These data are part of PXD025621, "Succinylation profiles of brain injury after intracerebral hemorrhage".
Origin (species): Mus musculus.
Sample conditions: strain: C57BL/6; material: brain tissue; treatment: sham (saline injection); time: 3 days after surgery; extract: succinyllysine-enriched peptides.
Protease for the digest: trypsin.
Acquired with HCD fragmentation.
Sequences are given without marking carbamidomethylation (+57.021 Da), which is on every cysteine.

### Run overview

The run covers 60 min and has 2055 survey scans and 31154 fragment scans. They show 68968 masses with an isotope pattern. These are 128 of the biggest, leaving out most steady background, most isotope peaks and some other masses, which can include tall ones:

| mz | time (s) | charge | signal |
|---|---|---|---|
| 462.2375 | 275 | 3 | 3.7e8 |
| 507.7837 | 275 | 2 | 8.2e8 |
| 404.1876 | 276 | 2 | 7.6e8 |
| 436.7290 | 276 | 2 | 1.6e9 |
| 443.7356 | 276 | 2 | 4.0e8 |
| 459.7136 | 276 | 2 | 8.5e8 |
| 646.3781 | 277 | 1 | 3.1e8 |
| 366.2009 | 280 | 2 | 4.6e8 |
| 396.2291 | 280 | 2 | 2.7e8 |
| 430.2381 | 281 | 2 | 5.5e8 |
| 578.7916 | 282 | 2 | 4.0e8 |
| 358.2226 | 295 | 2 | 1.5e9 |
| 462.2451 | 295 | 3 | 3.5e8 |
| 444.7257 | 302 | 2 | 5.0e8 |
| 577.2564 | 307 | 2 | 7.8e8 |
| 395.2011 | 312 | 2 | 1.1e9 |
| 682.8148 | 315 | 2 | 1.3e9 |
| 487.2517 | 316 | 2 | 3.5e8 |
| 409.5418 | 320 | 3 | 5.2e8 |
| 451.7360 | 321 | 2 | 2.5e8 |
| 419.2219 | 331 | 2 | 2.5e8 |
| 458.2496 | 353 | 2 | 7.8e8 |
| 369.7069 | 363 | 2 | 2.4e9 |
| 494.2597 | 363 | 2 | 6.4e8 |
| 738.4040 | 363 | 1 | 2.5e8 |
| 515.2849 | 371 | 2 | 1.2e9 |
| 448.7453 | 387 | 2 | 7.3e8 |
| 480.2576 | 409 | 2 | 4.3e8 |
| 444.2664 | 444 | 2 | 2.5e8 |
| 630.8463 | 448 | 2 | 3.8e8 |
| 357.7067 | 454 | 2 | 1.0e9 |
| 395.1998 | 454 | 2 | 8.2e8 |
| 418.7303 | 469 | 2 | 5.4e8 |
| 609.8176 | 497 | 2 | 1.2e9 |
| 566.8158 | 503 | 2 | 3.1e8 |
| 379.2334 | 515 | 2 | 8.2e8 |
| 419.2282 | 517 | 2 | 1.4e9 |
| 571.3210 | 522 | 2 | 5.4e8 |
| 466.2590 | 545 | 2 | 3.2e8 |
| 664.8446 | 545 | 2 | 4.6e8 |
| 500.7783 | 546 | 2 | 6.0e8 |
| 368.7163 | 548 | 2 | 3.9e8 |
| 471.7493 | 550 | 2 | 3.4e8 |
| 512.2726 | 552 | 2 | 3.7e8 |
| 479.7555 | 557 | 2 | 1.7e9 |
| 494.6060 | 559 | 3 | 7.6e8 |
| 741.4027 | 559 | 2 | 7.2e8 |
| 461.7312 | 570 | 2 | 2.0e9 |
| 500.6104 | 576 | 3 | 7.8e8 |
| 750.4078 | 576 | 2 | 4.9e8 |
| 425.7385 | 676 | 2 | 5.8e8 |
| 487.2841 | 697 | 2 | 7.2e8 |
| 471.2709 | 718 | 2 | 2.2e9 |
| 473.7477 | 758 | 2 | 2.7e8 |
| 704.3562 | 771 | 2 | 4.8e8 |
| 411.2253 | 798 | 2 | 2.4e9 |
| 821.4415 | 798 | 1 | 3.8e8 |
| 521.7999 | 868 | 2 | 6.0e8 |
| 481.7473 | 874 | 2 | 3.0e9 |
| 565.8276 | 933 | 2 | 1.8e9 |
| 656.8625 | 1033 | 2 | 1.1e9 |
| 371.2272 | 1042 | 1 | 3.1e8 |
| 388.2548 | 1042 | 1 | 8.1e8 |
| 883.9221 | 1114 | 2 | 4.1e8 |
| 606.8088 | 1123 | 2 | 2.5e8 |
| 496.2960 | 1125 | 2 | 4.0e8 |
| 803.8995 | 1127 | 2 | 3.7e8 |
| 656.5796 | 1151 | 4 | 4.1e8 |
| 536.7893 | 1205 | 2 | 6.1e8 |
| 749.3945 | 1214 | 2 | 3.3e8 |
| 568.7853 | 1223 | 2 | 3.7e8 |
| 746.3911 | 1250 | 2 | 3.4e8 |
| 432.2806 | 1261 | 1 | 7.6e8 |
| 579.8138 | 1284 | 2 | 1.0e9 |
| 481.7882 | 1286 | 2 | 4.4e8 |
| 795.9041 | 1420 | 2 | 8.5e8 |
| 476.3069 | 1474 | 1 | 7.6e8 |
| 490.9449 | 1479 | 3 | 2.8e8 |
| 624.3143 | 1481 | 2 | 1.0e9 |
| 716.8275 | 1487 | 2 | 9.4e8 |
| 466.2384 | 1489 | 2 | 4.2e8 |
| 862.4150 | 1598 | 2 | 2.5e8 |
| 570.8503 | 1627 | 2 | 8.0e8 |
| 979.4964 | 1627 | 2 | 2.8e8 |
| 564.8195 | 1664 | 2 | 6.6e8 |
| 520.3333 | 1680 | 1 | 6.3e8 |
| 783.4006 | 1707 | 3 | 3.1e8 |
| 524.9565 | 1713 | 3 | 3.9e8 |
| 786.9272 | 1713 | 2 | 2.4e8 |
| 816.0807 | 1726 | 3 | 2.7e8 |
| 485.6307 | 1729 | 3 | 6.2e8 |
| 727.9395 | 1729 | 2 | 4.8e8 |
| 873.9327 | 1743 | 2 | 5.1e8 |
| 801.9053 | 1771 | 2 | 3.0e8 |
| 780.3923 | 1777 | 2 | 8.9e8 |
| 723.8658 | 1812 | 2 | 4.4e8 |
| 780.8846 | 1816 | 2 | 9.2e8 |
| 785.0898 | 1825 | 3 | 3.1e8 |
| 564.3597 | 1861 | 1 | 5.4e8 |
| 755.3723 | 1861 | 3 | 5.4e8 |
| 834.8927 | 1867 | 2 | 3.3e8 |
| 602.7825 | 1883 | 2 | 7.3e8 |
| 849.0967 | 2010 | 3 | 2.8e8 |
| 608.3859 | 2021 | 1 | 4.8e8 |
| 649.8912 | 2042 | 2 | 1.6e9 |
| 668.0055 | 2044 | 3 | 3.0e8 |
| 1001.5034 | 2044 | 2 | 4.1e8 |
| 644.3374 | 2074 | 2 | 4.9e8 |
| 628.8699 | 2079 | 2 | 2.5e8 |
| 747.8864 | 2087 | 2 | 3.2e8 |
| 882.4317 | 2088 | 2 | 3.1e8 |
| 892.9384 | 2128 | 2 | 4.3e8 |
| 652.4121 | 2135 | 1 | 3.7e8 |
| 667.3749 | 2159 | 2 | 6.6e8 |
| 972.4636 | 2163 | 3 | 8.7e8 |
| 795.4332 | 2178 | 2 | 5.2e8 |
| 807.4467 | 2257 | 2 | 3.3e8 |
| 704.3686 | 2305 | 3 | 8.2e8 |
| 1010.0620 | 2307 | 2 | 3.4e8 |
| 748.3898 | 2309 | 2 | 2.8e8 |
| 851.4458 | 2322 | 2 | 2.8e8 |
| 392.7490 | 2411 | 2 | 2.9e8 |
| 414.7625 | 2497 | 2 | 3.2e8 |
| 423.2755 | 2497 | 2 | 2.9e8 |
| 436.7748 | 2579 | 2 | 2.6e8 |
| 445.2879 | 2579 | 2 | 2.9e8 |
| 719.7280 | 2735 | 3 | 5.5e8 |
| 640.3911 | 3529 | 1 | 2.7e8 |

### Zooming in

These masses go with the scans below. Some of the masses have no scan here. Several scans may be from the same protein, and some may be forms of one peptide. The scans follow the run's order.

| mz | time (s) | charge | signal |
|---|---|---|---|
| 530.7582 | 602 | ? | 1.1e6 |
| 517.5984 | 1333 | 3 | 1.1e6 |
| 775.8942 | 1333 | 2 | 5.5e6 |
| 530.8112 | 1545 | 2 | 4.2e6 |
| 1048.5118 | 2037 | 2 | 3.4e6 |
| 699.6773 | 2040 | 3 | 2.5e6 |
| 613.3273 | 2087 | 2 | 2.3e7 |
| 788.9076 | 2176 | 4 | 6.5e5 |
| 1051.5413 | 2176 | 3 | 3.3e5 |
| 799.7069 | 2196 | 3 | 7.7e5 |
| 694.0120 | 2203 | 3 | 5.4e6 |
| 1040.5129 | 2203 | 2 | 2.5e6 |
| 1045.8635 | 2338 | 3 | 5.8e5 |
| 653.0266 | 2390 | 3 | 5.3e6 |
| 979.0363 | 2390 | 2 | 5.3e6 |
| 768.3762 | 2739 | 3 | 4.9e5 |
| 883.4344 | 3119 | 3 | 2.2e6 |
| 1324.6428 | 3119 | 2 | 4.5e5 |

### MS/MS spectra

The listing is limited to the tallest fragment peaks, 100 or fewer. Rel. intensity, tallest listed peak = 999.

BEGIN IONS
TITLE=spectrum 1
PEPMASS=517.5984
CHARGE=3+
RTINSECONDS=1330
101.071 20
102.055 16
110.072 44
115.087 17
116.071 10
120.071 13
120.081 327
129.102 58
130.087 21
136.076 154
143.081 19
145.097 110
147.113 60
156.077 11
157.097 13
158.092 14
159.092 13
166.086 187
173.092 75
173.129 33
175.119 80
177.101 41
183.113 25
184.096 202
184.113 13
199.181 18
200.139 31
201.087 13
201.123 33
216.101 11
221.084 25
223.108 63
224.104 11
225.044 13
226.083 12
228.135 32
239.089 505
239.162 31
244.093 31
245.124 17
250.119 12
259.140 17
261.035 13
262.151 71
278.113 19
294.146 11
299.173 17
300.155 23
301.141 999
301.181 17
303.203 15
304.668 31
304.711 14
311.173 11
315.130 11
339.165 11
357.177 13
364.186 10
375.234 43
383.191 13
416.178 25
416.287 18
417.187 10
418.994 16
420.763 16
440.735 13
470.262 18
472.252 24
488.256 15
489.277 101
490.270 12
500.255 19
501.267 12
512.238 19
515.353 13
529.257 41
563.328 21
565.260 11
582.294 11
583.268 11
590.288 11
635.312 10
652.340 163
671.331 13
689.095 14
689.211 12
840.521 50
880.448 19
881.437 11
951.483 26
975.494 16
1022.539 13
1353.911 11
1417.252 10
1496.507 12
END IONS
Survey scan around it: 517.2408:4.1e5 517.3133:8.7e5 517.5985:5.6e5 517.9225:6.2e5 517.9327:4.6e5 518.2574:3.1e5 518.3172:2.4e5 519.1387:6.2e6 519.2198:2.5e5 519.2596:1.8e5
Peak assignments: y1 +R at 175.119, y2 +S at 262.151, y3 +I at 375.234, y4 +N at 489.277, y5 +Y at 652.340, y6 +K[Succinyl] at 880.448, y6²⁺ at 440.735, y7 +A at 951.483, y8 +A at 1022.539, b2 +TA at 173.092, b4 +EN at 416.178, b5 +L at 529.257, b7 +AA at 671.331, y1-NH3 at 158.092, y2-NH3 at 245.124, y4-NH3 at 472.252, y5-NH3 at 635.312, b5-NH3 at 512.238, b6-H2O at 582.294, b6-NH3 at 583.268, b8-H2O at 881.437, a2 at 145.097, a5 at 501.267, internal NLA at 299.173, internal AEN at 315.130, internal ENL-H2O at 339.165, internal ENL at 357.177, imm E at 102.055, imm Y at 136.076
Match: TAENLAAK[Succinyl]YNISR (good)
From: 3-ketoacyl-CoA thiolase, mitochondrial (Acaa2, Q8BWT1)

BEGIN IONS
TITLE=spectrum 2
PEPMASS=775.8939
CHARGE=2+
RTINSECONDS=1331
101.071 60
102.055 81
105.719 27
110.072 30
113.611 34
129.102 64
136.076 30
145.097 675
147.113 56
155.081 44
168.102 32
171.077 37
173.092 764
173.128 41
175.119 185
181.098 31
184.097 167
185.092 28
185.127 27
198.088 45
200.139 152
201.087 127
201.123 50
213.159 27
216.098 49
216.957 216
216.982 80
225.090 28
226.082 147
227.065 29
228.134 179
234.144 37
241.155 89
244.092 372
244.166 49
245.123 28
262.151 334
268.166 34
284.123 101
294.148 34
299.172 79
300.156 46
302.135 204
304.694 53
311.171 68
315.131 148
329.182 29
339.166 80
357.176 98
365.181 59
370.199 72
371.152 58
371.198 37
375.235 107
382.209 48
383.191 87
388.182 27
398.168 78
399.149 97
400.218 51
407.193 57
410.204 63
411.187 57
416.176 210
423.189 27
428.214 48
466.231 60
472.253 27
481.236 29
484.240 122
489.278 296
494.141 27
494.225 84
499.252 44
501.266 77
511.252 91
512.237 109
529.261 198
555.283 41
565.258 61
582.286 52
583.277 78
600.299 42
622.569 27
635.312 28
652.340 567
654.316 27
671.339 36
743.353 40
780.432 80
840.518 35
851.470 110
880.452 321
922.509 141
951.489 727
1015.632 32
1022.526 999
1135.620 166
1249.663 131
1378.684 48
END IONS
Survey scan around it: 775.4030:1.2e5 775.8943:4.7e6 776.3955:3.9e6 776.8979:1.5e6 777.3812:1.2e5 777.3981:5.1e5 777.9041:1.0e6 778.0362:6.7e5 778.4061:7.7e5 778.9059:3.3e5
Same neutral mass as scan 1, in a different charge state and at about the same time. The peaks in common include that scan's y1, y2, y3, y4, y5, y6, y7 and y8.
Peak assignments: y1 +R at 175.119, y2 +S at 262.151, y3 +I at 375.235, y4 +N at 489.278, y5 +Y at 652.340, y6 +K[Succinyl] at 880.452, y7 +A at 951.489, y8 +A at 1022.526, y9 +L at 1135.620, y10 +N at 1249.663, y11 +E at 1378.684, b2 +TA at 173.092, b3 +E at 302.135, b4 +N at 416.176, b5 +L at 529.261, b6 +A at 600.299, b7 +A at 671.339, y2-NH3 at 245.123, y4-NH3 at 472.253, y5-NH3 at 635.312, b2-H2O at 155.081, b3-H2O at 284.123, b4-H2O at 398.168, b4-NH3 at 399.149, b5-H2O at 511.252, b5-NH3 at 512.237, b6-H2O at 582.286, b6-NH3 at 583.277, a2 at 145.097, a4 at 388.182, a5 at 501.266, internal IS-CO at 173.128, internal LA at 185.127, internal NL-CO at 200.139, internal AE at 201.087, internal IS at 201.123, internal EN-CO at 216.098, internal EN-H2O at 226.082, internal NL at 228.134, internal EN at 244.092, internal NLA at 299.172, internal AK[Succinyl] at 300.156, internal AEN at 315.131, internal ENL-H2O at 339.166, internal ENL at 357.176, internal AENL at 428.214, imm E at 102.055, imm Y at 136.076
Match: TAENLAAK[Succinyl]YNISR (good)
From: 3-ketoacyl-CoA thiolase, mitochondrial (Acaa2, Q8BWT1)

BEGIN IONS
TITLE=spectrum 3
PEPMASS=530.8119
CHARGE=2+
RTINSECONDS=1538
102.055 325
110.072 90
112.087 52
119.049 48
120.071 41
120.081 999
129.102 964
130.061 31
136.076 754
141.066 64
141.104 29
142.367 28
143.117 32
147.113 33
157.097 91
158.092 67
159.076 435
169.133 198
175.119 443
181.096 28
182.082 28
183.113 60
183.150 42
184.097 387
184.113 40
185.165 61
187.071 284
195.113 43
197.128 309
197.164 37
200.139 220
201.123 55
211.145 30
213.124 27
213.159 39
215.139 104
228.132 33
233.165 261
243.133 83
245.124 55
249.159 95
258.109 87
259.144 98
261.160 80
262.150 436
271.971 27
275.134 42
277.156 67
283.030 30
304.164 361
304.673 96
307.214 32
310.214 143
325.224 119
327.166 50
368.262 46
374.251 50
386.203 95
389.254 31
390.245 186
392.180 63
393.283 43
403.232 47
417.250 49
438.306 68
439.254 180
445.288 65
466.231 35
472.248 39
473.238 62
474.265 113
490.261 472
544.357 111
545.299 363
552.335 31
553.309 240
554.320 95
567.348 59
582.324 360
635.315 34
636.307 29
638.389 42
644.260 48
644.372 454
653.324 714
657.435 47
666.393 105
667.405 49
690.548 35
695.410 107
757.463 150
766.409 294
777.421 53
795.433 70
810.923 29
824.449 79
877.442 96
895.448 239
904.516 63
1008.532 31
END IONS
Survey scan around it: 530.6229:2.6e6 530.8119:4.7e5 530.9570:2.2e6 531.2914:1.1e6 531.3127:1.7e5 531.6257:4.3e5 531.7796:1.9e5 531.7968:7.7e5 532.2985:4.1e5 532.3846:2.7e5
Peak assignments: y1 +R at 175.119, y2 +K[Succinyl] at 403.232, y3 +A at 474.265, y4 +A at 545.299, y5 +V at 644.372, y6 +I at 757.463, y7 +F at 904.516, b2 +GV at 157.097, b3 +F at 304.164, b4 +I at 417.250, y1-NH3 at 158.092, y2-NH3 at 386.203, a2 at 129.102, a4 at 389.254, imm R-NH3 at 112.087, imm F at 120.081
Match: GVFIVAAK[Succinyl]R (firm)
From: 3-ketoacyl-CoA thiolase, mitochondrial (Acaa2, Q8BWT1)

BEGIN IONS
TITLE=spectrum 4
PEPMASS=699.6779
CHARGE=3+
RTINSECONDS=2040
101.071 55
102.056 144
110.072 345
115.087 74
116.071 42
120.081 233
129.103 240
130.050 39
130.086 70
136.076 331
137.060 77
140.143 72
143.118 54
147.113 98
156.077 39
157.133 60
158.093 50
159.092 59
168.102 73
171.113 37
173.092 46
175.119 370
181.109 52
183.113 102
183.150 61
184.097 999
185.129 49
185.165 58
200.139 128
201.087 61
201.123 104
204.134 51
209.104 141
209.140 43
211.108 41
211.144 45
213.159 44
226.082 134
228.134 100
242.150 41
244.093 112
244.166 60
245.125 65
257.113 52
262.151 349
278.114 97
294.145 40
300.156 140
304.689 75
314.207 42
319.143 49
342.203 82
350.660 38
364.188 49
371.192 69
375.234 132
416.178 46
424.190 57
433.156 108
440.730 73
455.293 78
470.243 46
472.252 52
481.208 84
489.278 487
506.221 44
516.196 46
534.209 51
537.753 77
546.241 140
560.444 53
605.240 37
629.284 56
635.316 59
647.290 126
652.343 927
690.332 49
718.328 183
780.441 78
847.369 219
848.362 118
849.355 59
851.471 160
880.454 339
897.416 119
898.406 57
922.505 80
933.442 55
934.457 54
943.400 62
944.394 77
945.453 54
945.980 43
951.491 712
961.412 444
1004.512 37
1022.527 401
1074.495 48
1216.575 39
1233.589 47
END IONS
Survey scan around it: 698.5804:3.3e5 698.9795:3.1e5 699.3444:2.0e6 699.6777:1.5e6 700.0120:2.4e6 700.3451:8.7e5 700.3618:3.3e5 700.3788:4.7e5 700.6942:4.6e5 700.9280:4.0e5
Peak assignments: y1 +R at 175.119, y2 +S at 262.151, y3 +I at 375.234, y4 +N at 489.278, y5 +Y at 652.343, y6 +K[Succinyl] at 880.454, y6²⁺ at 440.730, y7 +A at 951.491, y8 +A at 1022.527, b2 +LP at 211.144, b5 +MGM[Oxidation] at 546.241, b6 +T at 647.290, b7 +A at 718.328, b8 +E at 847.369, b9 +N at 961.412, b10 +L at 1074.495, b12 +AA at 1216.575, y1-NH3 at 158.093, y2-NH3 at 245.125, y4-NH3 at 472.252, y5-NH3 at 635.316, y7-NH3 at 934.457, y8-H2O at 1004.512, b6-H2O at 629.284, b9-CH4SO at 897.416, b9-H2O at 943.400, b9-NH3 at 944.394, a2 at 183.150, a7 at 690.332, internal LA-CO at 157.133, internal TA at 173.092, internal IS-H2O at 183.113, internal LA at 185.129, internal NL-CO at 200.139, internal AE at 201.087, internal IS at 201.123, internal EN-H2O at 226.082, internal NL at 228.134, internal EN at 244.093, internal YN at 278.114, internal AK[Succinyl] at 300.156, internal AAK[Succinyl] at 371.192, internal TAEN at 416.178, internal PMGM[Oxidation] at 433.156, internal PMGM[Oxidation]T at 534.209, internal PMGM[Oxidation]TA at 605.240, imm E at 102.056, imm Y at 136.076
Match: LPMGM[Oxidation]TAENLAAK[Succinyl]YNISR selected as M+1 (tentative) / LPM[Oxidation]GMTAENLAAK[Succinyl]YNISR selected as M+1 (tentative)
Positional isomers that this scan does not fully resolve.
From: 3-ketoacyl-CoA thiolase, mitochondrial (Acaa2, Q8BWT1)

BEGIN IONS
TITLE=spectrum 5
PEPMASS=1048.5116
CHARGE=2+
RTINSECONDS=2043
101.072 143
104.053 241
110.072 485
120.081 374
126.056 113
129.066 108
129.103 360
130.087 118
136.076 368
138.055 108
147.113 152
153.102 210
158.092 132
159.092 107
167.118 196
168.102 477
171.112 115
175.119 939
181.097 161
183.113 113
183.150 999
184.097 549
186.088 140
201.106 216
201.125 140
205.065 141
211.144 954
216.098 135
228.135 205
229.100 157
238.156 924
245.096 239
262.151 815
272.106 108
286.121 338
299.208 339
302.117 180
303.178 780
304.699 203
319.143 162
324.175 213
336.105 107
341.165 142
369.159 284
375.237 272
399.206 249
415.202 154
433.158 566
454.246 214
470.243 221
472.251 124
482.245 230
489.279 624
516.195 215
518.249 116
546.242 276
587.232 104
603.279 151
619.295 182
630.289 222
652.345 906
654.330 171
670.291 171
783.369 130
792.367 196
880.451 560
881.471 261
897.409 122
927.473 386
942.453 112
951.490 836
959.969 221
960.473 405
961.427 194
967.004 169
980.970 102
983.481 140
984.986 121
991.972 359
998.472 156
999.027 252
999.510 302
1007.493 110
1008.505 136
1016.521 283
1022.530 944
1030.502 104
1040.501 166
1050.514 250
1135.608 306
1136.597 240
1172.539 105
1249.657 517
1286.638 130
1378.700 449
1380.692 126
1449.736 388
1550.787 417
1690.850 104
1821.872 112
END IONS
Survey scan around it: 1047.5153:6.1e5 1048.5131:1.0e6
Relative to scan 1, the neutral mass is about 545.24 Da heavier. Shared peaks include scan 1's y1, y2, y3, y4, y5, y6, y7 and y8.
Peak assignments: y1 +R at 175.119, y2 +S at 262.151, y3 +I at 375.237, y4 +N at 489.279, y5 +Y at 652.345, y6 +K[Succinyl] at 880.451, y7 +A at 951.490, y8 +A at 1022.530, y9 +L at 1135.608, y10 +N at 1249.657, y11 +E at 1378.700, y12 +A at 1449.736, y13 +T at 1550.787, y17²⁺ at 991.972, b2 +LP at 211.144, b4 +MG at 399.206, b5 +M[Oxidation] at 546.242, y1-NH3 at 158.092, y4-NH3 at 472.251, y15-CH4SO at 1690.850, y17-CH4SO²⁺ at 959.969, b3-H2O at 324.175, b5-CH4SO at 482.245, b7-CH4SO at 654.330, b8-CH4SO at 783.369, b13-CH4SO at 1380.692, a2 at 183.150, a5 at 518.249, precursor-CH4SO²⁺ at 1016.521, internal IS-H2O at 183.113, internal PM-CO at 201.106, internal IS at 201.125, internal GM[Oxidation] at 205.065, internal NL at 228.135, internal PM at 229.100, internal PMG at 286.121, internal MGM[Oxidation] at 336.105, internal PMGM[Oxidation] at 433.158, imm M at 104.053, imm Y at 136.076, y17-CH4SO²⁺ isotope at 960.473
Match: LPMGM[Oxidation]TAENLAAK[Succinyl]YNISR (fair) / LPM[Oxidation]GMTAENLAAK[Succinyl]YNISR (speculative)
Positional isomers that this scan does not fully resolve.
From: 3-ketoacyl-CoA thiolase, mitochondrial (Acaa2, Q8BWT1)

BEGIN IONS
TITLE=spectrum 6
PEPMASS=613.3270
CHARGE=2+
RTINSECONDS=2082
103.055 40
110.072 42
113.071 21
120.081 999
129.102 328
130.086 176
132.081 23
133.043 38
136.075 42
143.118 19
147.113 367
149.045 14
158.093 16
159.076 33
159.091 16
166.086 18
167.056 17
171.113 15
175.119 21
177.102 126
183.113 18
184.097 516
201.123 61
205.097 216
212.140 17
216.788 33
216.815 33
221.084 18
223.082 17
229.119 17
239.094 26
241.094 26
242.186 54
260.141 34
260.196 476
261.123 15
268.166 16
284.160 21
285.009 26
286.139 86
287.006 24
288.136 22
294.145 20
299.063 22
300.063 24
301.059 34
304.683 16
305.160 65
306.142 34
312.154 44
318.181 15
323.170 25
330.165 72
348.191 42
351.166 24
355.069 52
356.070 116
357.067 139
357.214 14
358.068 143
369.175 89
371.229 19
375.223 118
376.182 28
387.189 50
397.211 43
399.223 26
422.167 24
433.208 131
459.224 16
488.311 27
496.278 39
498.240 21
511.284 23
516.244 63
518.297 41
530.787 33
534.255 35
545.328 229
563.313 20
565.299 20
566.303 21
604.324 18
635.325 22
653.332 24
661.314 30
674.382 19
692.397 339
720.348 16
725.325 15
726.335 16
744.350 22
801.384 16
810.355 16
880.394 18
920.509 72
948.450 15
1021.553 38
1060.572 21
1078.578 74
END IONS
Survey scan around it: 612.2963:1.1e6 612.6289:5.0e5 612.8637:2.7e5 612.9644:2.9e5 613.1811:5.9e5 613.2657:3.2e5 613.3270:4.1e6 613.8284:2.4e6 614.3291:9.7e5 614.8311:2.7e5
Peak assignments: y1 +K at 147.113, y2 +L at 260.196, y3 +D at 375.223, y4 +L at 488.311, y5 +G at 545.328, y6 +F at 692.397, y7 +K[Succinyl] at 920.509, y8 +T at 1021.553, y8²⁺ at 511.284, y9 +G at 1078.578, b2 +FG at 205.097, b3 +T at 306.142, b4 +K[Succinyl] at 534.255, y1-H2O at 129.102, y1-NH3 at 130.086, y2-H2O at 242.186, y3-H2O at 357.214, y6-H2O at 674.382, y9-H2O at 1060.572, y9-H2O²⁺ at 530.787, b3-H2O at 288.136, b4-H2O at 516.244, b8-H2O at 948.450, a2 at 177.102, precursor-H2O²⁺ at 604.324, internal GL-CO at 143.118, internal GT at 159.076, internal GL at 171.113, internal LD-CO at 201.123, internal LD at 229.119, internal GLD at 286.139, internal TK[Succinyl]-H2O at 312.154, internal FGL at 318.181, internal TK[Succinyl] at 330.165, internal GTK[Succinyl]-H2O at 369.175, internal GTK[Succinyl] at 387.189, internal GLDL at 399.223, internal K[Succinyl]FG at 433.208, imm F at 120.081
Match: FGTK[Succinyl]FGLDLK (firm)
From: 3-ketoacyl-CoA thiolase, mitochondrial (Acaa2, Q8BWT1)

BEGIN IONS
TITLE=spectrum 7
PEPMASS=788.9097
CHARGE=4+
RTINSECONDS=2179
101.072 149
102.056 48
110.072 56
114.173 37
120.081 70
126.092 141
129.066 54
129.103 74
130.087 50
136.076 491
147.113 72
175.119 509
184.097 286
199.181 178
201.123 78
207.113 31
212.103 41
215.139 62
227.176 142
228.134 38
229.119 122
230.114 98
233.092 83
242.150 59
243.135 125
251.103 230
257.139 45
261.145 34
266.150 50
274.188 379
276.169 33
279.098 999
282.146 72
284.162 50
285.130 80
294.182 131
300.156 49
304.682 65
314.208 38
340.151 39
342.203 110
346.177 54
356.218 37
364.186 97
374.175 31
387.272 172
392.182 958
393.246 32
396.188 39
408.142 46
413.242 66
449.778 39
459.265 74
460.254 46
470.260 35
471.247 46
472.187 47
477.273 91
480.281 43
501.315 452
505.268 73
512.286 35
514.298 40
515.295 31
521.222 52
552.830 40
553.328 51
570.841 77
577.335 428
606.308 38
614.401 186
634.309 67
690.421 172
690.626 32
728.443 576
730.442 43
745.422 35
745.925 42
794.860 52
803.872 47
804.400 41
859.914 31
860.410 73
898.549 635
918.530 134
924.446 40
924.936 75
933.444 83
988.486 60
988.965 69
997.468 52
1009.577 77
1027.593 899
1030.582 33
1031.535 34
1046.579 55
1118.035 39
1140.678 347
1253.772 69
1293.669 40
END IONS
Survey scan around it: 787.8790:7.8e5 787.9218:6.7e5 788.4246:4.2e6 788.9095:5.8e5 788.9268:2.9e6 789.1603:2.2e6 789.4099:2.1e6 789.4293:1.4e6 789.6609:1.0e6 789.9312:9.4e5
Peak assignments: y1 +K at 147.113, y2 +F at 294.182, y3 +V at 393.246, y4 +S at 480.281, y5 +P at 577.335, y6 +L at 690.421, y7 +K[Succinyl] at 918.530, y8 +Q at 1046.579, b2 +QT at 230.114, b16²⁺ at 933.444, b17²⁺ +Q at 997.468, b19²⁺ +LQ at 1118.035, y1-H2O at 129.103, y1-NH3 at 130.087, y2-H2O at 276.169, b2-H2O at 212.103, b4-NH3 at 472.187, b14-NH3²⁺ at 803.872, b15-H2O²⁺ at 859.914, b15-NH3²⁺ at 860.410, b16-H2O²⁺ at 924.446, b16-NH3²⁺ at 924.936, b17-NH3²⁺ at 988.965, a1 at 101.072, imm E at 102.056, imm H at 110.072, imm F at 120.081
Match: QTMQVDEHARPQTTLEQLQK[Succinyl]LPSVFK (good)
From: 3-ketoacyl-CoA thiolase, mitochondrial (Acaa2, Q8BWT1)

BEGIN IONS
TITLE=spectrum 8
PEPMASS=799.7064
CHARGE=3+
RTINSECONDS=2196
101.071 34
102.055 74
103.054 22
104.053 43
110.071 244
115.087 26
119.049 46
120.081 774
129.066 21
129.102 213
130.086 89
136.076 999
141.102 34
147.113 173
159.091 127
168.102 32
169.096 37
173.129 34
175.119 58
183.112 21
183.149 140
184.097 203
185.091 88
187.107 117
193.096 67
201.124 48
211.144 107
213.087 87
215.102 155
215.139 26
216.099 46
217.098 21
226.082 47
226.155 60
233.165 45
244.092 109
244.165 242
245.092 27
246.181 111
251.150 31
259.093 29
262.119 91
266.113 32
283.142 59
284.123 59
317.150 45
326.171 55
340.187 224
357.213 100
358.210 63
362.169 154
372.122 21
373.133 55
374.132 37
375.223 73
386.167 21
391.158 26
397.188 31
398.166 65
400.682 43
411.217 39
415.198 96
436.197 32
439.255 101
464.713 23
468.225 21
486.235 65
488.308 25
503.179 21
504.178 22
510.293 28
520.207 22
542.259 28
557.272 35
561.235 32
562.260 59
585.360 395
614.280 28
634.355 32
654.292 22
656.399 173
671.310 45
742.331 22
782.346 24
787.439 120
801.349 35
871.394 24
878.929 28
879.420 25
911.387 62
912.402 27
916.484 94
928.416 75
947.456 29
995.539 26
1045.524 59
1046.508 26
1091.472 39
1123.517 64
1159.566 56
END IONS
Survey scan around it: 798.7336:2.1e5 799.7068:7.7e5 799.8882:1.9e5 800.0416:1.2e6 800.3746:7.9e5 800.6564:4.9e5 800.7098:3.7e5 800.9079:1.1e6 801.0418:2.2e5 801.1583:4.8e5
Peak assignments: y1 +K at 147.113, y2 +V at 246.181, y3 +E at 375.223, y4 +I at 488.308, y5 +P at 585.360, y6 +A at 656.399, y7 +M at 787.439, y8 +E at 916.484, y9 +E at 1045.524, y10 +N at 1159.566, b2 +WK[Succinyl] at 415.198, b3 +A at 486.235, b4 +A at 557.272, b5 +N at 671.310, b6²⁺ +E at 400.682, b7 +A at 871.394, b7²⁺ at 436.197, b8 +G at 928.416, b8²⁺ at 464.713, b9 +Y at 1091.472, y1-H2O at 129.102, y1-NH3 at 130.086, y3-H2O at 357.213, b2-H2O at 397.188, b3-H2O at 468.225, b5-NH3 at 654.292, b6-H2O at 782.346, b8-NH3 at 911.387, internal AG-CO at 101.071, internal AG at 129.066, internal AP-CO at 141.102, internal AP at 169.096, internal PI-CO at 183.149, internal PI at 211.144, internal NE-CO at 216.099, internal NE-H2O at 226.082, internal NE at 244.092, internal EE at 259.093, internal FN at 262.119, internal PIE at 340.187, internal NEE at 373.133, internal AANE at 386.167, internal FNE at 391.158, internal PIEV at 439.255, internal NEEM at 504.178, internal FNEE at 520.207, imm E at 102.055, imm M at 104.053, imm F at 120.081, imm Y at 136.076, imm W at 159.091
Match: WK[Succinyl]AANEAGYFNEEMAPIEVK (firm)
From: 3-ketoacyl-CoA thiolase, mitochondrial (Acaa2, Q8BWT1)
Apparently also in the isolation window: DPANYILHAVLVHSGDNHGGHYVVYLNPK (4+, m/z 800.66): b2 at 213.087, y2 at 244.165, b3 at 284.123, y3 at 358.210, b4 at 398.166, b5 at 561.235, y5 at 634.355

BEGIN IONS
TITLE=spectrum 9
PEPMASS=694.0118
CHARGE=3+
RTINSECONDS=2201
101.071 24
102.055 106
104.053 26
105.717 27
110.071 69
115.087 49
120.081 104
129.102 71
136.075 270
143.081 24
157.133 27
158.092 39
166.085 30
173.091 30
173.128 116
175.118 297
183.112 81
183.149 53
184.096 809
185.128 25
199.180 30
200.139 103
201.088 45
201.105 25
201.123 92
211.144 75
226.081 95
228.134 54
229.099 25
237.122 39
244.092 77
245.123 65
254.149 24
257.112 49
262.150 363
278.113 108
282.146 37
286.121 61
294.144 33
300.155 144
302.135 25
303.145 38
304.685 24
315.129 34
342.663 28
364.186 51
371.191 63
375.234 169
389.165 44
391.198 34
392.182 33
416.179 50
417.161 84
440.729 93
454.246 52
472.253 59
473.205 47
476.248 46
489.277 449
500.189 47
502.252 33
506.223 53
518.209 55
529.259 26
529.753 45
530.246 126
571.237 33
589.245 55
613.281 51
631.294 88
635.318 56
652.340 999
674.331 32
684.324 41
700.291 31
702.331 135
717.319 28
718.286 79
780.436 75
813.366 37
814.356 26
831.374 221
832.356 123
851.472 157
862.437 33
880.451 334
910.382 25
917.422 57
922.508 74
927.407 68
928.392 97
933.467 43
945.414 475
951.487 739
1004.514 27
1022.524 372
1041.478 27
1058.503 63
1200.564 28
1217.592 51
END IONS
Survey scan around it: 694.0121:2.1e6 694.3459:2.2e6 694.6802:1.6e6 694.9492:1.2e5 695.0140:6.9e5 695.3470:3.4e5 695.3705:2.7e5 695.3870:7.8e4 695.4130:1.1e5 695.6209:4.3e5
Compared with scan 1, this peptide measures about 529.24 Da heavier. Recurring here: that scan's y2, y3, y4, y5, y6, y6²⁺, y7 and y8. Shifted by that mass: that scan's b2 to 702.331 (b7 here), b4 to 945.414 (b9 here), b5 to 1058.503 (b10 here), b7 to 1200.564 (b12 here).
Peak assignments: y1 +R at 175.118, y2 +S at 262.150, y3 +I at 375.234, y4 +N at 489.277, y5 +Y at 652.340, y6 +K[Succinyl] at 880.451, y6²⁺ at 440.729, y7 +A at 951.487, y7²⁺ at 476.248, y8 +A at 1022.524, b2 +LP at 211.144, b5 +MGM at 530.246, b6 +T at 631.294, b7 +A at 702.331, b8 +E at 831.374, b9 +N at 945.414, b10 +L at 1058.503, b12 +AA at 1200.564, y1-NH3 at 158.092, y2-NH3 at 245.123, y4-NH3 at 472.253, y5-NH3 at 635.318, y6-H2O at 862.437, y8-H2O at 1004.514, b6-H2O at 613.281, b7-H2O at 684.324, b8-H2O at 813.366, b9-H2O at 927.407, b9-NH3 at 928.392, b10-NH3 at 1041.478, a2 at 183.149, a5 at 502.252, a7 at 674.331, a9 at 917.422, internal AA-CO at 115.087, internal AA at 143.081, internal LA-CO at 157.133, internal TA at 173.091, internal IS-CO at 173.128, internal IS-H2O at 183.112, internal LA at 185.128, internal NL-CO at 200.139, internal AE at 201.088, internal PM-CO at 201.105, internal IS at 201.123, internal EN-H2O at 226.081, internal NL at 228.134, internal PM at 229.099, internal EN at 244.092, internal YN at 278.113, internal PMG at 286.121, internal AK[Succinyl] at 300.155, internal TAE at 302.135, internal AEN at 315.129, internal K[Succinyl]Y-CO at 364.186, internal AAK[Succinyl] at 371.191, internal YNI at 391.198, internal K[Succinyl]Y at 392.182, internal TAEN at 416.179, internal PMGM at 417.161, internal K[Succinyl]YN at 506.223, internal PMGMT at 518.209, internal PMGMTA at 589.245, imm E at 102.055, imm M at 104.053, imm Y at 136.075
Match: LPMGMTAENLAAK[Succinyl]YNISR (firm)
From: 3-ketoacyl-CoA thiolase, mitochondrial (Acaa2, Q8BWT1)

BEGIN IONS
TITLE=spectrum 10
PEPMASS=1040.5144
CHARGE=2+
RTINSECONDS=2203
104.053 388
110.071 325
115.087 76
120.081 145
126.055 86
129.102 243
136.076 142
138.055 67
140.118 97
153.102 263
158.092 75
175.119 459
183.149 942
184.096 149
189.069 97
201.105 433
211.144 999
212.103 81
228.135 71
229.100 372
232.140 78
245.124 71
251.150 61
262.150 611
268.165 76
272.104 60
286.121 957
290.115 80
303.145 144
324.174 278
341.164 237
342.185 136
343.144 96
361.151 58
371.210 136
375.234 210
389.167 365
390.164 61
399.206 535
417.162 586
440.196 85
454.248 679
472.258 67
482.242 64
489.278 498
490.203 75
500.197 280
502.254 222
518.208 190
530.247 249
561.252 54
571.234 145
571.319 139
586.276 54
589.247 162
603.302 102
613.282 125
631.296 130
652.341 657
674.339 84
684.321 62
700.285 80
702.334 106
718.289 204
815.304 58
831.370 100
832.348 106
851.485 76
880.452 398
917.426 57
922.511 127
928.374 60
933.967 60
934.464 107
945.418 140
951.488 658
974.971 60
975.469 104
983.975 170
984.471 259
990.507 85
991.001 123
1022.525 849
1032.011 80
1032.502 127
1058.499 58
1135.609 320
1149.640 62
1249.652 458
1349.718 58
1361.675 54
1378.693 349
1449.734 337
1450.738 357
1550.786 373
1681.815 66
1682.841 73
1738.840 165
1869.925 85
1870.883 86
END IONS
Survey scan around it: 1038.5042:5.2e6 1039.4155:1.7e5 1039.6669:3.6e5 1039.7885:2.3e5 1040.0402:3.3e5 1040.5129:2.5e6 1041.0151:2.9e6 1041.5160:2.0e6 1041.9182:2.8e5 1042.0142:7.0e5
Same neutral mass as scan 9, at another charge and at about the same time. Recurring here: that scan's y1, y2, y3, y4, y5, y6, y7 and y8.
Peak assignments: y1 +R at 175.119, y2 +S at 262.150, y3 +I at 375.234, y4 +N at 489.278, y5 +Y at 652.341, y6 +K[Succinyl] at 880.452, y7 +A at 951.488, y8 +A at 1022.525, y9 +L at 1135.609, y10 +N at 1249.652, y11 +E at 1378.693, y12 +A at 1449.734, y13 +T at 1550.786, y14 +M at 1681.815, y15 +G at 1738.840, y17²⁺ +PM at 983.975, b2 +LP at 211.144, b3 +M at 342.185, b4 +G at 399.206, b5 +M at 530.247, b6 +T at 631.296, b7 +A at 702.334, b8 +E at 831.370, b9 +N at 945.418, b10 +L at 1058.499, y1-NH3 at 158.092, y2-NH3 at 245.124, y7-NH3 at 934.464, y11-NH3 at 1361.675, y17-H2O²⁺ at 974.971, b3-H2O at 324.174, b6-H2O at 613.282, b7-H2O at 684.321, a2 at 183.149, a4 at 371.210, a5 at 502.254, a6 at 603.302, a7 at 674.339, a9 at 917.426, internal MG at 189.069, internal PM-CO at 201.105, internal NL at 228.135, internal PM at 229.100, internal GMT-H2O at 272.104, internal PMG at 286.121, internal GMT at 290.115, internal GMTA at 361.151, internal PMGM at 417.162, internal PMGMT at 518.208, internal PMGMTA at 589.247, imm M at 104.053, imm Y at 136.076, y17-H2O²⁺ isotope at 975.469, y17²⁺ isotope at 984.471, y12 isotope at 1450.738
Match: LPMGMTAENLAAK[Succinyl]YNISR (firm)
From: 3-ketoacyl-CoA thiolase, mitochondrial (Acaa2, Q8BWT1)

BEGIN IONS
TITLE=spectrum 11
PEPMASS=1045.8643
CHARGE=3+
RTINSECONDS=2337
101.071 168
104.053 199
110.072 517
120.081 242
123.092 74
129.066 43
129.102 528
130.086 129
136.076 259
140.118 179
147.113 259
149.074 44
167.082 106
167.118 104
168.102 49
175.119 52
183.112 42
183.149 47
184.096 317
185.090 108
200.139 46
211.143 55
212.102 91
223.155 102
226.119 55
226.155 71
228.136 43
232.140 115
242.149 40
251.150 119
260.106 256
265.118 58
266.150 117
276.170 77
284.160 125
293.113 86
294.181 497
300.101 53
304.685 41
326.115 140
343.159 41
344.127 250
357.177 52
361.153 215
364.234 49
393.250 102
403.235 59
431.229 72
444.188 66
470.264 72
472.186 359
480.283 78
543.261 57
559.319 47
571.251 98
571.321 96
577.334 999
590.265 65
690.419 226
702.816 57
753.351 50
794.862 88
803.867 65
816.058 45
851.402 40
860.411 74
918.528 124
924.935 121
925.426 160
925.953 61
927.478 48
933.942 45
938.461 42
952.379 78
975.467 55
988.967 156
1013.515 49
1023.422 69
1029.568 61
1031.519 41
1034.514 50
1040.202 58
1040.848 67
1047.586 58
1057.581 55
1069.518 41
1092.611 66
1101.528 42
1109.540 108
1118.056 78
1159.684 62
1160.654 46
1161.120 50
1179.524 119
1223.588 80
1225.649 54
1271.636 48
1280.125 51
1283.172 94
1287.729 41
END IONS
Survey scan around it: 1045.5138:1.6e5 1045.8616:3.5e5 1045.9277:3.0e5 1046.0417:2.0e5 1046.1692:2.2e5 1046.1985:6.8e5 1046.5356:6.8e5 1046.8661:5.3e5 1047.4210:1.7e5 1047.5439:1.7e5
Compared with scan 7, this peptide measures about 17.04 Da lighter. Shared peaks include that scan's y1, y2, y3, y4, y5, y6 and y7. Moved by the same mass, divided by the ion's charge: scan 7's b16²⁺ to 924.935, b17²⁺ to 988.967, b19²⁺ to 1109.540.
Peak assignments: y1 +K at 147.113, y2 +F at 294.181, y3 +V at 393.250, y4 +S at 480.283, y5 +P at 577.334, y6 +L at 690.419, y7 +K[Succinyl] at 918.528, y9 +LQ at 1159.684, y10 +Q at 1287.729, y18²⁺ at 1092.611, y19²⁺ +H at 1161.120, y20²⁺ +E at 1225.649, y21²⁺ +D at 1283.172, b3 +[Gln->pyro-Glu]-QTM at 344.127, b4 +Q at 472.186, b5 +V at 571.251, b8 +DEH at 952.379, b9 +A at 1023.422, b10 +R at 1179.524, b10²⁺ at 590.265, b12²⁺ +PQ at 702.816, b13²⁺ +T at 753.351, b14²⁺ +T at 803.867, b15²⁺ +L at 860.411, b16²⁺ +E at 924.935, b17²⁺ +Q at 988.967, b19²⁺ +LQ at 1109.540, b20²⁺ +K[Succinyl] at 1223.588, b21²⁺ +L at 1280.125, y1-H2O at 129.102, y1-NH3 at 130.086, y2-H2O at 276.170, y5-H2O at 559.319, y8-NH3 at 1029.568, b3-H2O at 326.115, b14-H2O²⁺ at 794.862, b15-H2O²⁺ at 851.402, b21-NH3²⁺ at 1271.636, a2 at 185.090, a4 at 444.188, a5 at 543.261, precursor-NH3³⁺ at 1040.202, internal LP-CO at 183.149, internal QV-CO at 200.139, internal LP at 211.143, internal PQ at 226.119, internal QV at 228.136, internal QL at 242.149, internal MQ at 260.106, internal PSV-H2O at 266.150, internal PSV at 284.160, internal QVD at 343.159, internal QK[Succinyl] at 357.177, internal TMQ at 361.153, internal PSVF at 431.229, internal LQK[Succinyl] at 470.264, imm Q at 101.071, imm M at 104.053, imm H at 110.072, imm F at 120.081
Match: [Gln->pyro-Glu]-QTMQVDEHARPQTTLEQLQK[Succinyl]LPSVFK (firm)
From: 3-ketoacyl-CoA thiolase, mitochondrial (Acaa2, Q8BWT1)

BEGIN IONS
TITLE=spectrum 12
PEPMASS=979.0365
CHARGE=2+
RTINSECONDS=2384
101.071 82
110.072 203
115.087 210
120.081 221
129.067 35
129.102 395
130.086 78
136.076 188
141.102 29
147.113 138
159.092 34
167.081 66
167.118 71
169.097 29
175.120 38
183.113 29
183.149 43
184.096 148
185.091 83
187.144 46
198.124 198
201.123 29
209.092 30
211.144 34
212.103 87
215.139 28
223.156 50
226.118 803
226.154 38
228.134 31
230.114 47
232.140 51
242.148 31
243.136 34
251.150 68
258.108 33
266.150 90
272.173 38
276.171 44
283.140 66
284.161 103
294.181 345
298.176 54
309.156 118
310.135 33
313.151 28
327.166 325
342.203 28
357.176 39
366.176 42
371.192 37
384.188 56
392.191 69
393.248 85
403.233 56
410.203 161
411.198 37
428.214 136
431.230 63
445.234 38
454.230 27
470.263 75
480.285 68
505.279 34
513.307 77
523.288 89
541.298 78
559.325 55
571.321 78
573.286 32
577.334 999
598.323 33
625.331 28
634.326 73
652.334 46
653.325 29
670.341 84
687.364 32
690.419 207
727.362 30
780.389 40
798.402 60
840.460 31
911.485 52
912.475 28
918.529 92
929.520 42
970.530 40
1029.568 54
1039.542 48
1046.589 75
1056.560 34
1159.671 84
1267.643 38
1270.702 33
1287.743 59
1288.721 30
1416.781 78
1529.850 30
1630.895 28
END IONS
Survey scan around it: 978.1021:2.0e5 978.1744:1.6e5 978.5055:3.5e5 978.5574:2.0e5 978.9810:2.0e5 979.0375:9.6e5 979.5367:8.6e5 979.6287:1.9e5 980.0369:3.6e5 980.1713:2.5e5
Relative to scan 7, this peptide measures about 1195.55 Da lighter. The peaks in common include scan 7's y1, y2, y3, y4, y5, y6, y7 and y8.
Peak assignments: y1 +K at 147.113, y2 +F at 294.181, y3 +V at 393.248, y4 +S at 480.285, y5 +P at 577.334, y6 +L at 690.419, y7 +K[Succinyl] at 918.529, y8 +Q at 1046.589, y9 +L at 1159.671, y10 +Q at 1287.743, y11 +E at 1416.781, y12 +L at 1529.850, y13 +T at 1630.895, b2 +PQ at 226.118, b3 +T at 327.166, b4 +T at 428.214, b5 +L at 541.298, b6 +E at 670.341, b7 +Q at 798.402, b8 +L at 911.485, b9 +Q at 1039.542, b10 +K[Succinyl] at 1267.643, b10²⁺ at 634.326, y1-H2O at 129.102, y1-NH3 at 130.086, y2-H2O at 276.171, y5-H2O at 559.325, y8-NH3 at 1029.568, y10-NH3 at 1270.702, b2-NH3 at 209.092, b3-H2O at 309.156, b4-H2O at 410.203, b5-H2O at 523.288, b6-H2O at 652.334, b7-H2O at 780.389, b10-H2O²⁺ at 625.331, a2 at 198.124, a5 at 513.307, precursor-NH3²⁺ at 970.530, internal PS-H2O at 167.081, internal LP-CO at 183.149, internal PS at 185.091, internal TL-CO at 187.144, internal LP at 211.144, internal QT-H2O at 212.103, internal TL at 215.139, internal QT at 230.114, internal QL at 242.148, internal LE at 243.136, internal EQ at 258.108, internal PSV-H2O at 266.150, internal PSV at 284.161, internal LPS at 298.176, internal K[Succinyl]L at 342.203, internal QK[Succinyl] at 357.176, internal LEQ at 371.192, internal PSVF at 431.230, internal LQK[Succinyl] at 470.263, internal QLQK[Succinyl] at 598.323, imm Q at 101.071, imm F at 120.081
Match: PQTTLEQLQK[Succinyl]LPSVFK (good)
From: 3-ketoacyl-CoA thiolase, mitochondrial (Acaa2, Q8BWT1)

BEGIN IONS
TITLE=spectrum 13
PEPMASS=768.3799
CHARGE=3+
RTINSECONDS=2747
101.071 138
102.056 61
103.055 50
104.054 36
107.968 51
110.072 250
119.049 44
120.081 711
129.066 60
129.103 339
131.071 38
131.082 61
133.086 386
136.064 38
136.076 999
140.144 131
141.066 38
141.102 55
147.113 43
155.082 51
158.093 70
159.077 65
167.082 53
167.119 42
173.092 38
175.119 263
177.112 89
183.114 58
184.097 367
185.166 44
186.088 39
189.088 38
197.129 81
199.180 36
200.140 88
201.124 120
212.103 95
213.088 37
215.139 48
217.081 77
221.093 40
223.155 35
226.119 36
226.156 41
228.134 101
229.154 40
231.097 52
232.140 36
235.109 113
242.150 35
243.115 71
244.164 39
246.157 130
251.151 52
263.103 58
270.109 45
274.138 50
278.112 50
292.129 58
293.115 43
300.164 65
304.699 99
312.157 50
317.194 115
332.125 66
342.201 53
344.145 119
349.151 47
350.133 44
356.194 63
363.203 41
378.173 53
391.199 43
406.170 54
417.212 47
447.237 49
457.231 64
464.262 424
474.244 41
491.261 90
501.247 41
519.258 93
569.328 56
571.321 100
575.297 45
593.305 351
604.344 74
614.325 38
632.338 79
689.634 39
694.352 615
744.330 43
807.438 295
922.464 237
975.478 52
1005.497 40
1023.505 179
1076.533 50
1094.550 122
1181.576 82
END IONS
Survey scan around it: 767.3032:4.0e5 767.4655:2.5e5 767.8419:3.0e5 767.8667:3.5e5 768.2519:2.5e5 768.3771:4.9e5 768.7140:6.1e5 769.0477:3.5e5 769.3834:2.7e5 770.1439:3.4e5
Peak assignments: y1 +R at 175.119, y2 +A at 246.157, y3 +A at 317.194, y4 +F at 464.262, y5 +E at 593.305, y6 +T at 694.352, y7 +L at 807.438, y8 +D at 922.464, y9 +T at 1023.505, y10 +A at 1094.550, y11 +S at 1181.576, b2 +GA at 129.066, b3 +Y at 292.129, b4 +G at 349.151, b5 +G at 406.170, b6 +L at 519.258, b7 +L at 632.338, b9 +K[Succinyl]D at 975.478, y1-NH3 at 158.093, y3-NH3 at 300.164, y4-NH3 at 447.237, y5-H2O at 575.297, y9-H2O at 1005.497, y10-H2O at 1076.533, b6-H2O at 501.247, b7-H2O at 614.325, a2 at 101.071, a6 at 491.261, a7 at 604.344, internal SA-CO at 131.082, internal SA-H2O at 141.066, internal AT-H2O at 155.082, internal SA at 159.077, internal AT at 173.092, internal TD-CO at 189.088, internal LT-H2O at 197.129, internal TE-H2O at 213.088, internal LT at 215.139, internal TD at 217.081, internal YG at 221.093, internal GGL at 228.134, internal TE at 231.097, internal AY at 235.109, internal DF at 263.103, internal YGG at 278.112, internal DFS-H2O at 332.125, internal LK[Succinyl] at 342.201, internal K[Succinyl]D at 344.145, internal DFS at 350.133, internal YGGL at 391.199, internal LK[Succinyl]D at 457.231, imm E at 102.056, imm F at 120.081, imm Y at 136.076
Match: GAYGGLLK[Succinyl]DFSATDLTEFAAR (good)
From: 3-ketoacyl-CoA thiolase, mitochondrial (Acaa2, Q8BWT1)

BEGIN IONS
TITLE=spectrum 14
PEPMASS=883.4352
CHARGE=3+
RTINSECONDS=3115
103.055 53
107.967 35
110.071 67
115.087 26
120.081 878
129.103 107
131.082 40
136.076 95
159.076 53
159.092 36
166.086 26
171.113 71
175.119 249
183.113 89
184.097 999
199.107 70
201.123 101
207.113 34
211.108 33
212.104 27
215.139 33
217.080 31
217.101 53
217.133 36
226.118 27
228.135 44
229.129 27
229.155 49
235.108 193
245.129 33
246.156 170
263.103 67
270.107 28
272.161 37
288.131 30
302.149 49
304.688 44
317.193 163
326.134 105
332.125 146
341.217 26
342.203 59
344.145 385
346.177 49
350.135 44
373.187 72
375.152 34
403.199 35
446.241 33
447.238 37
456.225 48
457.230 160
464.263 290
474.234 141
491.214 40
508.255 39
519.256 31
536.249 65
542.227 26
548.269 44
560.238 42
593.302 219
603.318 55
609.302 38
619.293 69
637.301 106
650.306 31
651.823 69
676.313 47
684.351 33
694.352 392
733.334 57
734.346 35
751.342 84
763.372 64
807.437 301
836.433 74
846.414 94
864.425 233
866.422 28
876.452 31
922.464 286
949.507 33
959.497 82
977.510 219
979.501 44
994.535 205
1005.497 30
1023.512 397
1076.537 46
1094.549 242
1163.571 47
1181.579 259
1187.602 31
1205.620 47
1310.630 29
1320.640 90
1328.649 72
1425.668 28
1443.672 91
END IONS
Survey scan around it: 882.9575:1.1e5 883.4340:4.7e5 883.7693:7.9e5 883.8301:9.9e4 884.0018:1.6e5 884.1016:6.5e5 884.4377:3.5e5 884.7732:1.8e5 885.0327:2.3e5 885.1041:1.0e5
Relative to scan 13, the neutral mass is about 345.17 Da heavier. Recurring here: that scan's y4, y5, y6, y7, y8, y9, y10 and y11. Moved by the same mass: that scan's b2 to 474.234 (b5 here), b3 to 637.301 (b6 here), b5 to 751.342 (b8 here), b6 to 864.425 (b9 here), b7 to 977.510 (b10 here).
Peak assignments: y1 +R at 175.119, y2 +A at 246.156, y3 +A at 317.193, y4 +F at 464.263, y5 +E at 593.302, y6 +T at 694.352, y7 +L at 807.437, y8 +D at 922.464, y9 +T at 1023.512, y10 +A at 1094.549, y11 +S at 1181.579, y12 +F at 1328.649, y13 +D at 1443.672, b2 +TP at 199.107, b3 +F at 346.177, b4 +G at 403.199, b5 +A at 474.234, b6 +Y at 637.301, b8 +GG at 751.342, b9 +L at 864.425, b10 +L at 977.510, b11 +K[Succinyl] at 1205.620, b11²⁺ at 603.318, b12 +D at 1320.640, y2-NH3 at 229.129, y4-NH3 at 447.238, y9-H2O at 1005.497, y10-H2O at 1076.537, y11-H2O at 1163.571, y12-H2O at 1310.630, y13-H2O at 1425.668, b5-H2O at 456.225, b6-H2O at 619.293, b7-H2O at 676.313, b8-H2O at 733.334, b9-H2O at 846.414, b10-H2O at 959.497, b11-H2O at 1187.602, b12-H2O²⁺ at 651.823, a2 at 171.113, a5 at 446.241, a6 at 609.302, a9 at 836.433, internal SA-CO at 131.082, internal SA at 159.076, internal AY-CO at 207.113, internal LT at 215.139, internal TD at 217.080, internal PF-CO at 217.133, internal GGL at 228.135, internal AY at 235.108, internal PF at 245.129, internal DF at 263.103, internal PFG at 302.149, internal DFS-H2O at 332.125, internal GGLL at 341.217, internal LK[Succinyl] at 342.203, internal K[Succinyl]D at 344.145, internal DFS at 350.135, internal PFGA at 373.187, internal SATD at 375.152, internal LK[Succinyl]D at 457.230, internal K[Succinyl]DF at 491.214, internal PFGAY at 536.249, imm F at 120.081, imm Y at 136.076
Match: TPFGAYGGLLK[Succinyl]DFSATDLTEFAAR (firm)
From: 3-ketoacyl-CoA thiolase, mitochondrial (Acaa2, Q8BWT1)

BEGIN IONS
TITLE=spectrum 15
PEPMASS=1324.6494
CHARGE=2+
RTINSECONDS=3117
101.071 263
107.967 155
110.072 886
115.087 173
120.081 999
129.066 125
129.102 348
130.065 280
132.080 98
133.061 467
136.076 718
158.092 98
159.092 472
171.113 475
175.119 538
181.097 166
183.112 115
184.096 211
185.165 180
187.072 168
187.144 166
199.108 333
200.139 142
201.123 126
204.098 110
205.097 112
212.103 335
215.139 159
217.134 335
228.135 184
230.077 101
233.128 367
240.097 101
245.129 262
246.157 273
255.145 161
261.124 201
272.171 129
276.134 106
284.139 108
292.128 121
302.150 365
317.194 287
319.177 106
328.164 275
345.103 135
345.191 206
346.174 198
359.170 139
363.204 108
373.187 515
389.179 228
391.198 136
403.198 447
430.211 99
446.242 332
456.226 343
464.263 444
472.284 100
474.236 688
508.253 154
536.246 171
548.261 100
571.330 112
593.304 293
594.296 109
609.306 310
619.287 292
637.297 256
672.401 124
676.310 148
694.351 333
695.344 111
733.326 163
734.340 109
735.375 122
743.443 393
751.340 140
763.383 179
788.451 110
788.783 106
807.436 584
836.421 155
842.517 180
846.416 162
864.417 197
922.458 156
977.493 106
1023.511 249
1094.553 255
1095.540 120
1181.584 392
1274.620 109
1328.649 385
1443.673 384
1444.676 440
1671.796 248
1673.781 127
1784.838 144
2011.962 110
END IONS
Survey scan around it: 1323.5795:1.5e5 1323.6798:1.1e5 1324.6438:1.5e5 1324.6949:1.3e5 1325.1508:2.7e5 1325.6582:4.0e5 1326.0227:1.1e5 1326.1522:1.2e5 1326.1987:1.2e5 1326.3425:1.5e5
The same neutral mass as scan 14, in a different charge state and at about the same time. Recurring here: that scan's y6, y7, y8, y9, y10, y11, y12 and y13.
Peak assignments: y1 +R at 175.119, y2 +A at 246.157, y3 +A at 317.194, y4 +F at 464.263, y5 +E at 593.304, y6 +T at 694.351, y7 +L at 807.436, y8 +D at 922.458, y9 +T at 1023.511, y10 +A at 1094.553, y11 +S at 1181.584, y12 +F at 1328.649, y13 +D at 1443.673, y14 +K[Succinyl] at 1671.796, b2 +TP at 199.108, b3 +F at 346.174, b4 +G at 403.198, b5 +A at 474.236, b6 +Y at 637.297, b8 +GG at 751.340, b9 +L at 864.417, y1-NH3 at 158.092, b2-H2O at 181.097, b3-H2O at 328.164, b5-H2O at 456.226, b6-H2O at 619.287, b7-H2O at 676.310, b8-H2O at 733.326, b9-H2O at 846.416, a2 at 171.113, a5 at 446.242, a6 at 609.306, internal GA-CO at 101.071, internal GA at 129.066, internal LT-CO at 187.144, internal FG at 205.097, internal LT at 215.139, internal PF-CO at 217.134, internal GGL at 228.135, internal PF at 245.129, internal FGA at 276.134, internal GAY at 292.128, internal PFG at 302.150, internal PFGA at 373.187, internal YGGL at 391.198, internal PFGAY at 536.246, imm F at 120.081, imm Y at 136.076, y13 isotope at 1444.676
Match: TPFGAYGGLLK[Succinyl]DFSATDLTEFAAR (firm)
From: 3-ketoacyl-CoA thiolase, mitochondrial (Acaa2, Q8BWT1)

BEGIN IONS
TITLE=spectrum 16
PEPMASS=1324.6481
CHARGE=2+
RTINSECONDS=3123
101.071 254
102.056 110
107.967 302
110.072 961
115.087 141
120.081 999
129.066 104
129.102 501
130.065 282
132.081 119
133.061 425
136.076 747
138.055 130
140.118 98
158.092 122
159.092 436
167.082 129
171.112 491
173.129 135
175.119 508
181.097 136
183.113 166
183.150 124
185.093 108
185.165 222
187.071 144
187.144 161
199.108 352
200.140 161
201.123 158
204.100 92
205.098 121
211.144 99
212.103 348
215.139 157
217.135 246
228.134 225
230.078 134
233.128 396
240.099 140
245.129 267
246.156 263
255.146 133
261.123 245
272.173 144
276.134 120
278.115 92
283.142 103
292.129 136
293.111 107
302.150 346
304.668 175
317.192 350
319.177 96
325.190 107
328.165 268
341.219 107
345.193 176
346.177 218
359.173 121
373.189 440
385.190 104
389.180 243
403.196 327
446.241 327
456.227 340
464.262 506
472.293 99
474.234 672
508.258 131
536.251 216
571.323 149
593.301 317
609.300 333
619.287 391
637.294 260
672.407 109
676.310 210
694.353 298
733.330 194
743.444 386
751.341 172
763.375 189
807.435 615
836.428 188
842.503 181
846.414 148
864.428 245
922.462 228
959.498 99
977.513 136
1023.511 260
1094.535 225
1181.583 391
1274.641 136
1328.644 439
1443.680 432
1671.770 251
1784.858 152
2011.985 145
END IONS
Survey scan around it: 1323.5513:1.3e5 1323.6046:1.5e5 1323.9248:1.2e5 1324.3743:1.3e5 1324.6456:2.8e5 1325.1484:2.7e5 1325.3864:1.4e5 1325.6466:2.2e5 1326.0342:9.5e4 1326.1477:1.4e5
The same neutral mass as scan 14, at another charge and at about the same time. Recurring here: scan 14's y6, y7, y8, y9, y10, y11, y12 and y13.
Peak assignments: y1 +R at 175.119, y2 +A at 246.156, y3 +A at 317.192, y4 +F at 464.262, y5 +E at 593.301, y6 +T at 694.353, y7 +L at 807.435, y8 +D at 922.462, y9 +T at 1023.511, y10 +A at 1094.535, y11 +S at 1181.583, y12 +F at 1328.644, y13 +D at 1443.680, y14 +K[Succinyl] at 1671.770, y15 +L at 1784.858, y18 +GGL at 2011.985, b2 +TP at 199.108, b3 +F at 346.177, b4 +G at 403.196, b5 +A at 474.234, b6 +Y at 637.294, b8 +GG at 751.341, b9 +L at 864.428, b10 +L at 977.513, y1-NH3 at 158.092, b2-H2O at 181.097, b3-H2O at 328.165, b4-H2O at 385.190, b5-H2O at 456.227, b6-H2O at 619.287, b7-H2O at 676.310, b8-H2O at 733.330, b9-H2O at 846.414, b10-H2O at 959.498, a2 at 171.112, a5 at 446.241, a6 at 609.300, a9 at 836.428, internal GA-CO at 101.071, internal GA at 129.066, internal LT-CO at 187.144, internal FG at 205.098, internal LT at 215.139, internal PF-CO at 217.135, internal GGL at 228.134, internal PF at 245.129, internal FGA at 276.134, internal YGG at 278.115, internal GAY at 292.129, internal PFG at 302.150, internal GGLL at 341.219, internal PFGA at 373.189, internal PFGAY at 536.251, imm E at 102.056, imm F at 120.081, imm Y at 136.076
Match: TPFGAYGGLLK[Succinyl]DFSATDLTEFAAR (firm)
From: 3-ketoacyl-CoA thiolase, mitochondrial (Acaa2, Q8BWT1)

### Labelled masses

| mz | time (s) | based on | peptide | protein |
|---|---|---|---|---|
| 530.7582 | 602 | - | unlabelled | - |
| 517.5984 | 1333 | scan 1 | TAENLAAK[Succinyl]YNISR | Acaa2 |
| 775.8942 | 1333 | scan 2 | TAENLAAK[Succinyl]YNISR | Acaa2 |
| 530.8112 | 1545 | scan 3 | GVFIVAAK[Succinyl]R | Acaa2 |
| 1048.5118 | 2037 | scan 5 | LPMGM[Oxidation]TAENLAAK[Succinyl]YNISR (site uncertain) | Acaa2 |
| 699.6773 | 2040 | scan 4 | LPMGM[Oxidation]TAENLAAK[Succinyl]YNISR selected as M+1 (site uncertain) | Acaa2 |
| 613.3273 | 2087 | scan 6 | FGTK[Succinyl]FGLDLK | Acaa2 |
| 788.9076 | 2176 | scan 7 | QTMQVDEHARPQTTLEQLQK[Succinyl]LPSVFK | Acaa2 |
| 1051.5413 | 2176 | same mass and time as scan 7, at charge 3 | QTMQVDEHARPQTTLEQLQK[Succinyl]LPSVFK | Acaa2 |
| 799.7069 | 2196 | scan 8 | WK[Succinyl]AANEAGYFNEEMAPIEVK | Acaa2 |
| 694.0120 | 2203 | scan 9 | LPMGMTAENLAAK[Succinyl]YNISR | Acaa2 |
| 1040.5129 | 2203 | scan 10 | LPMGMTAENLAAK[Succinyl]YNISR | Acaa2 |
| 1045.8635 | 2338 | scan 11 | [Gln->pyro-Glu]-QTMQVDEHARPQTTLEQLQK[Succinyl]LPSVFK | Acaa2 |
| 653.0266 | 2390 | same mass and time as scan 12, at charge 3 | PQTTLEQLQK[Succinyl]LPSVFK | Acaa2 |
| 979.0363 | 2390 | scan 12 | PQTTLEQLQK[Succinyl]LPSVFK | Acaa2 |
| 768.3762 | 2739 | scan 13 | GAYGGLLK[Succinyl]DFSATDLTEFAAR | Acaa2 |
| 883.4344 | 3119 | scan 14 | TPFGAYGGLLK[Succinyl]DFSATDLTEFAAR | Acaa2 |
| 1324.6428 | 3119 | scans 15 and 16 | TPFGAYGGLLK[Succinyl]DFSATDLTEFAAR | Acaa2 |

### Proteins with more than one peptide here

- Scans 1, 2, 3, 4, 5, 6, 7, 8, 9, 10, 11, 12, 13, 14, 15 and 16: 9 peptides of 3-ketoacyl-CoA thiolase, mitochondrial (Acaa2, Q8BWT1). These scans cover residues 6-38, 134-143, 159-176, 190-209 and 215-240 of its 397 residues.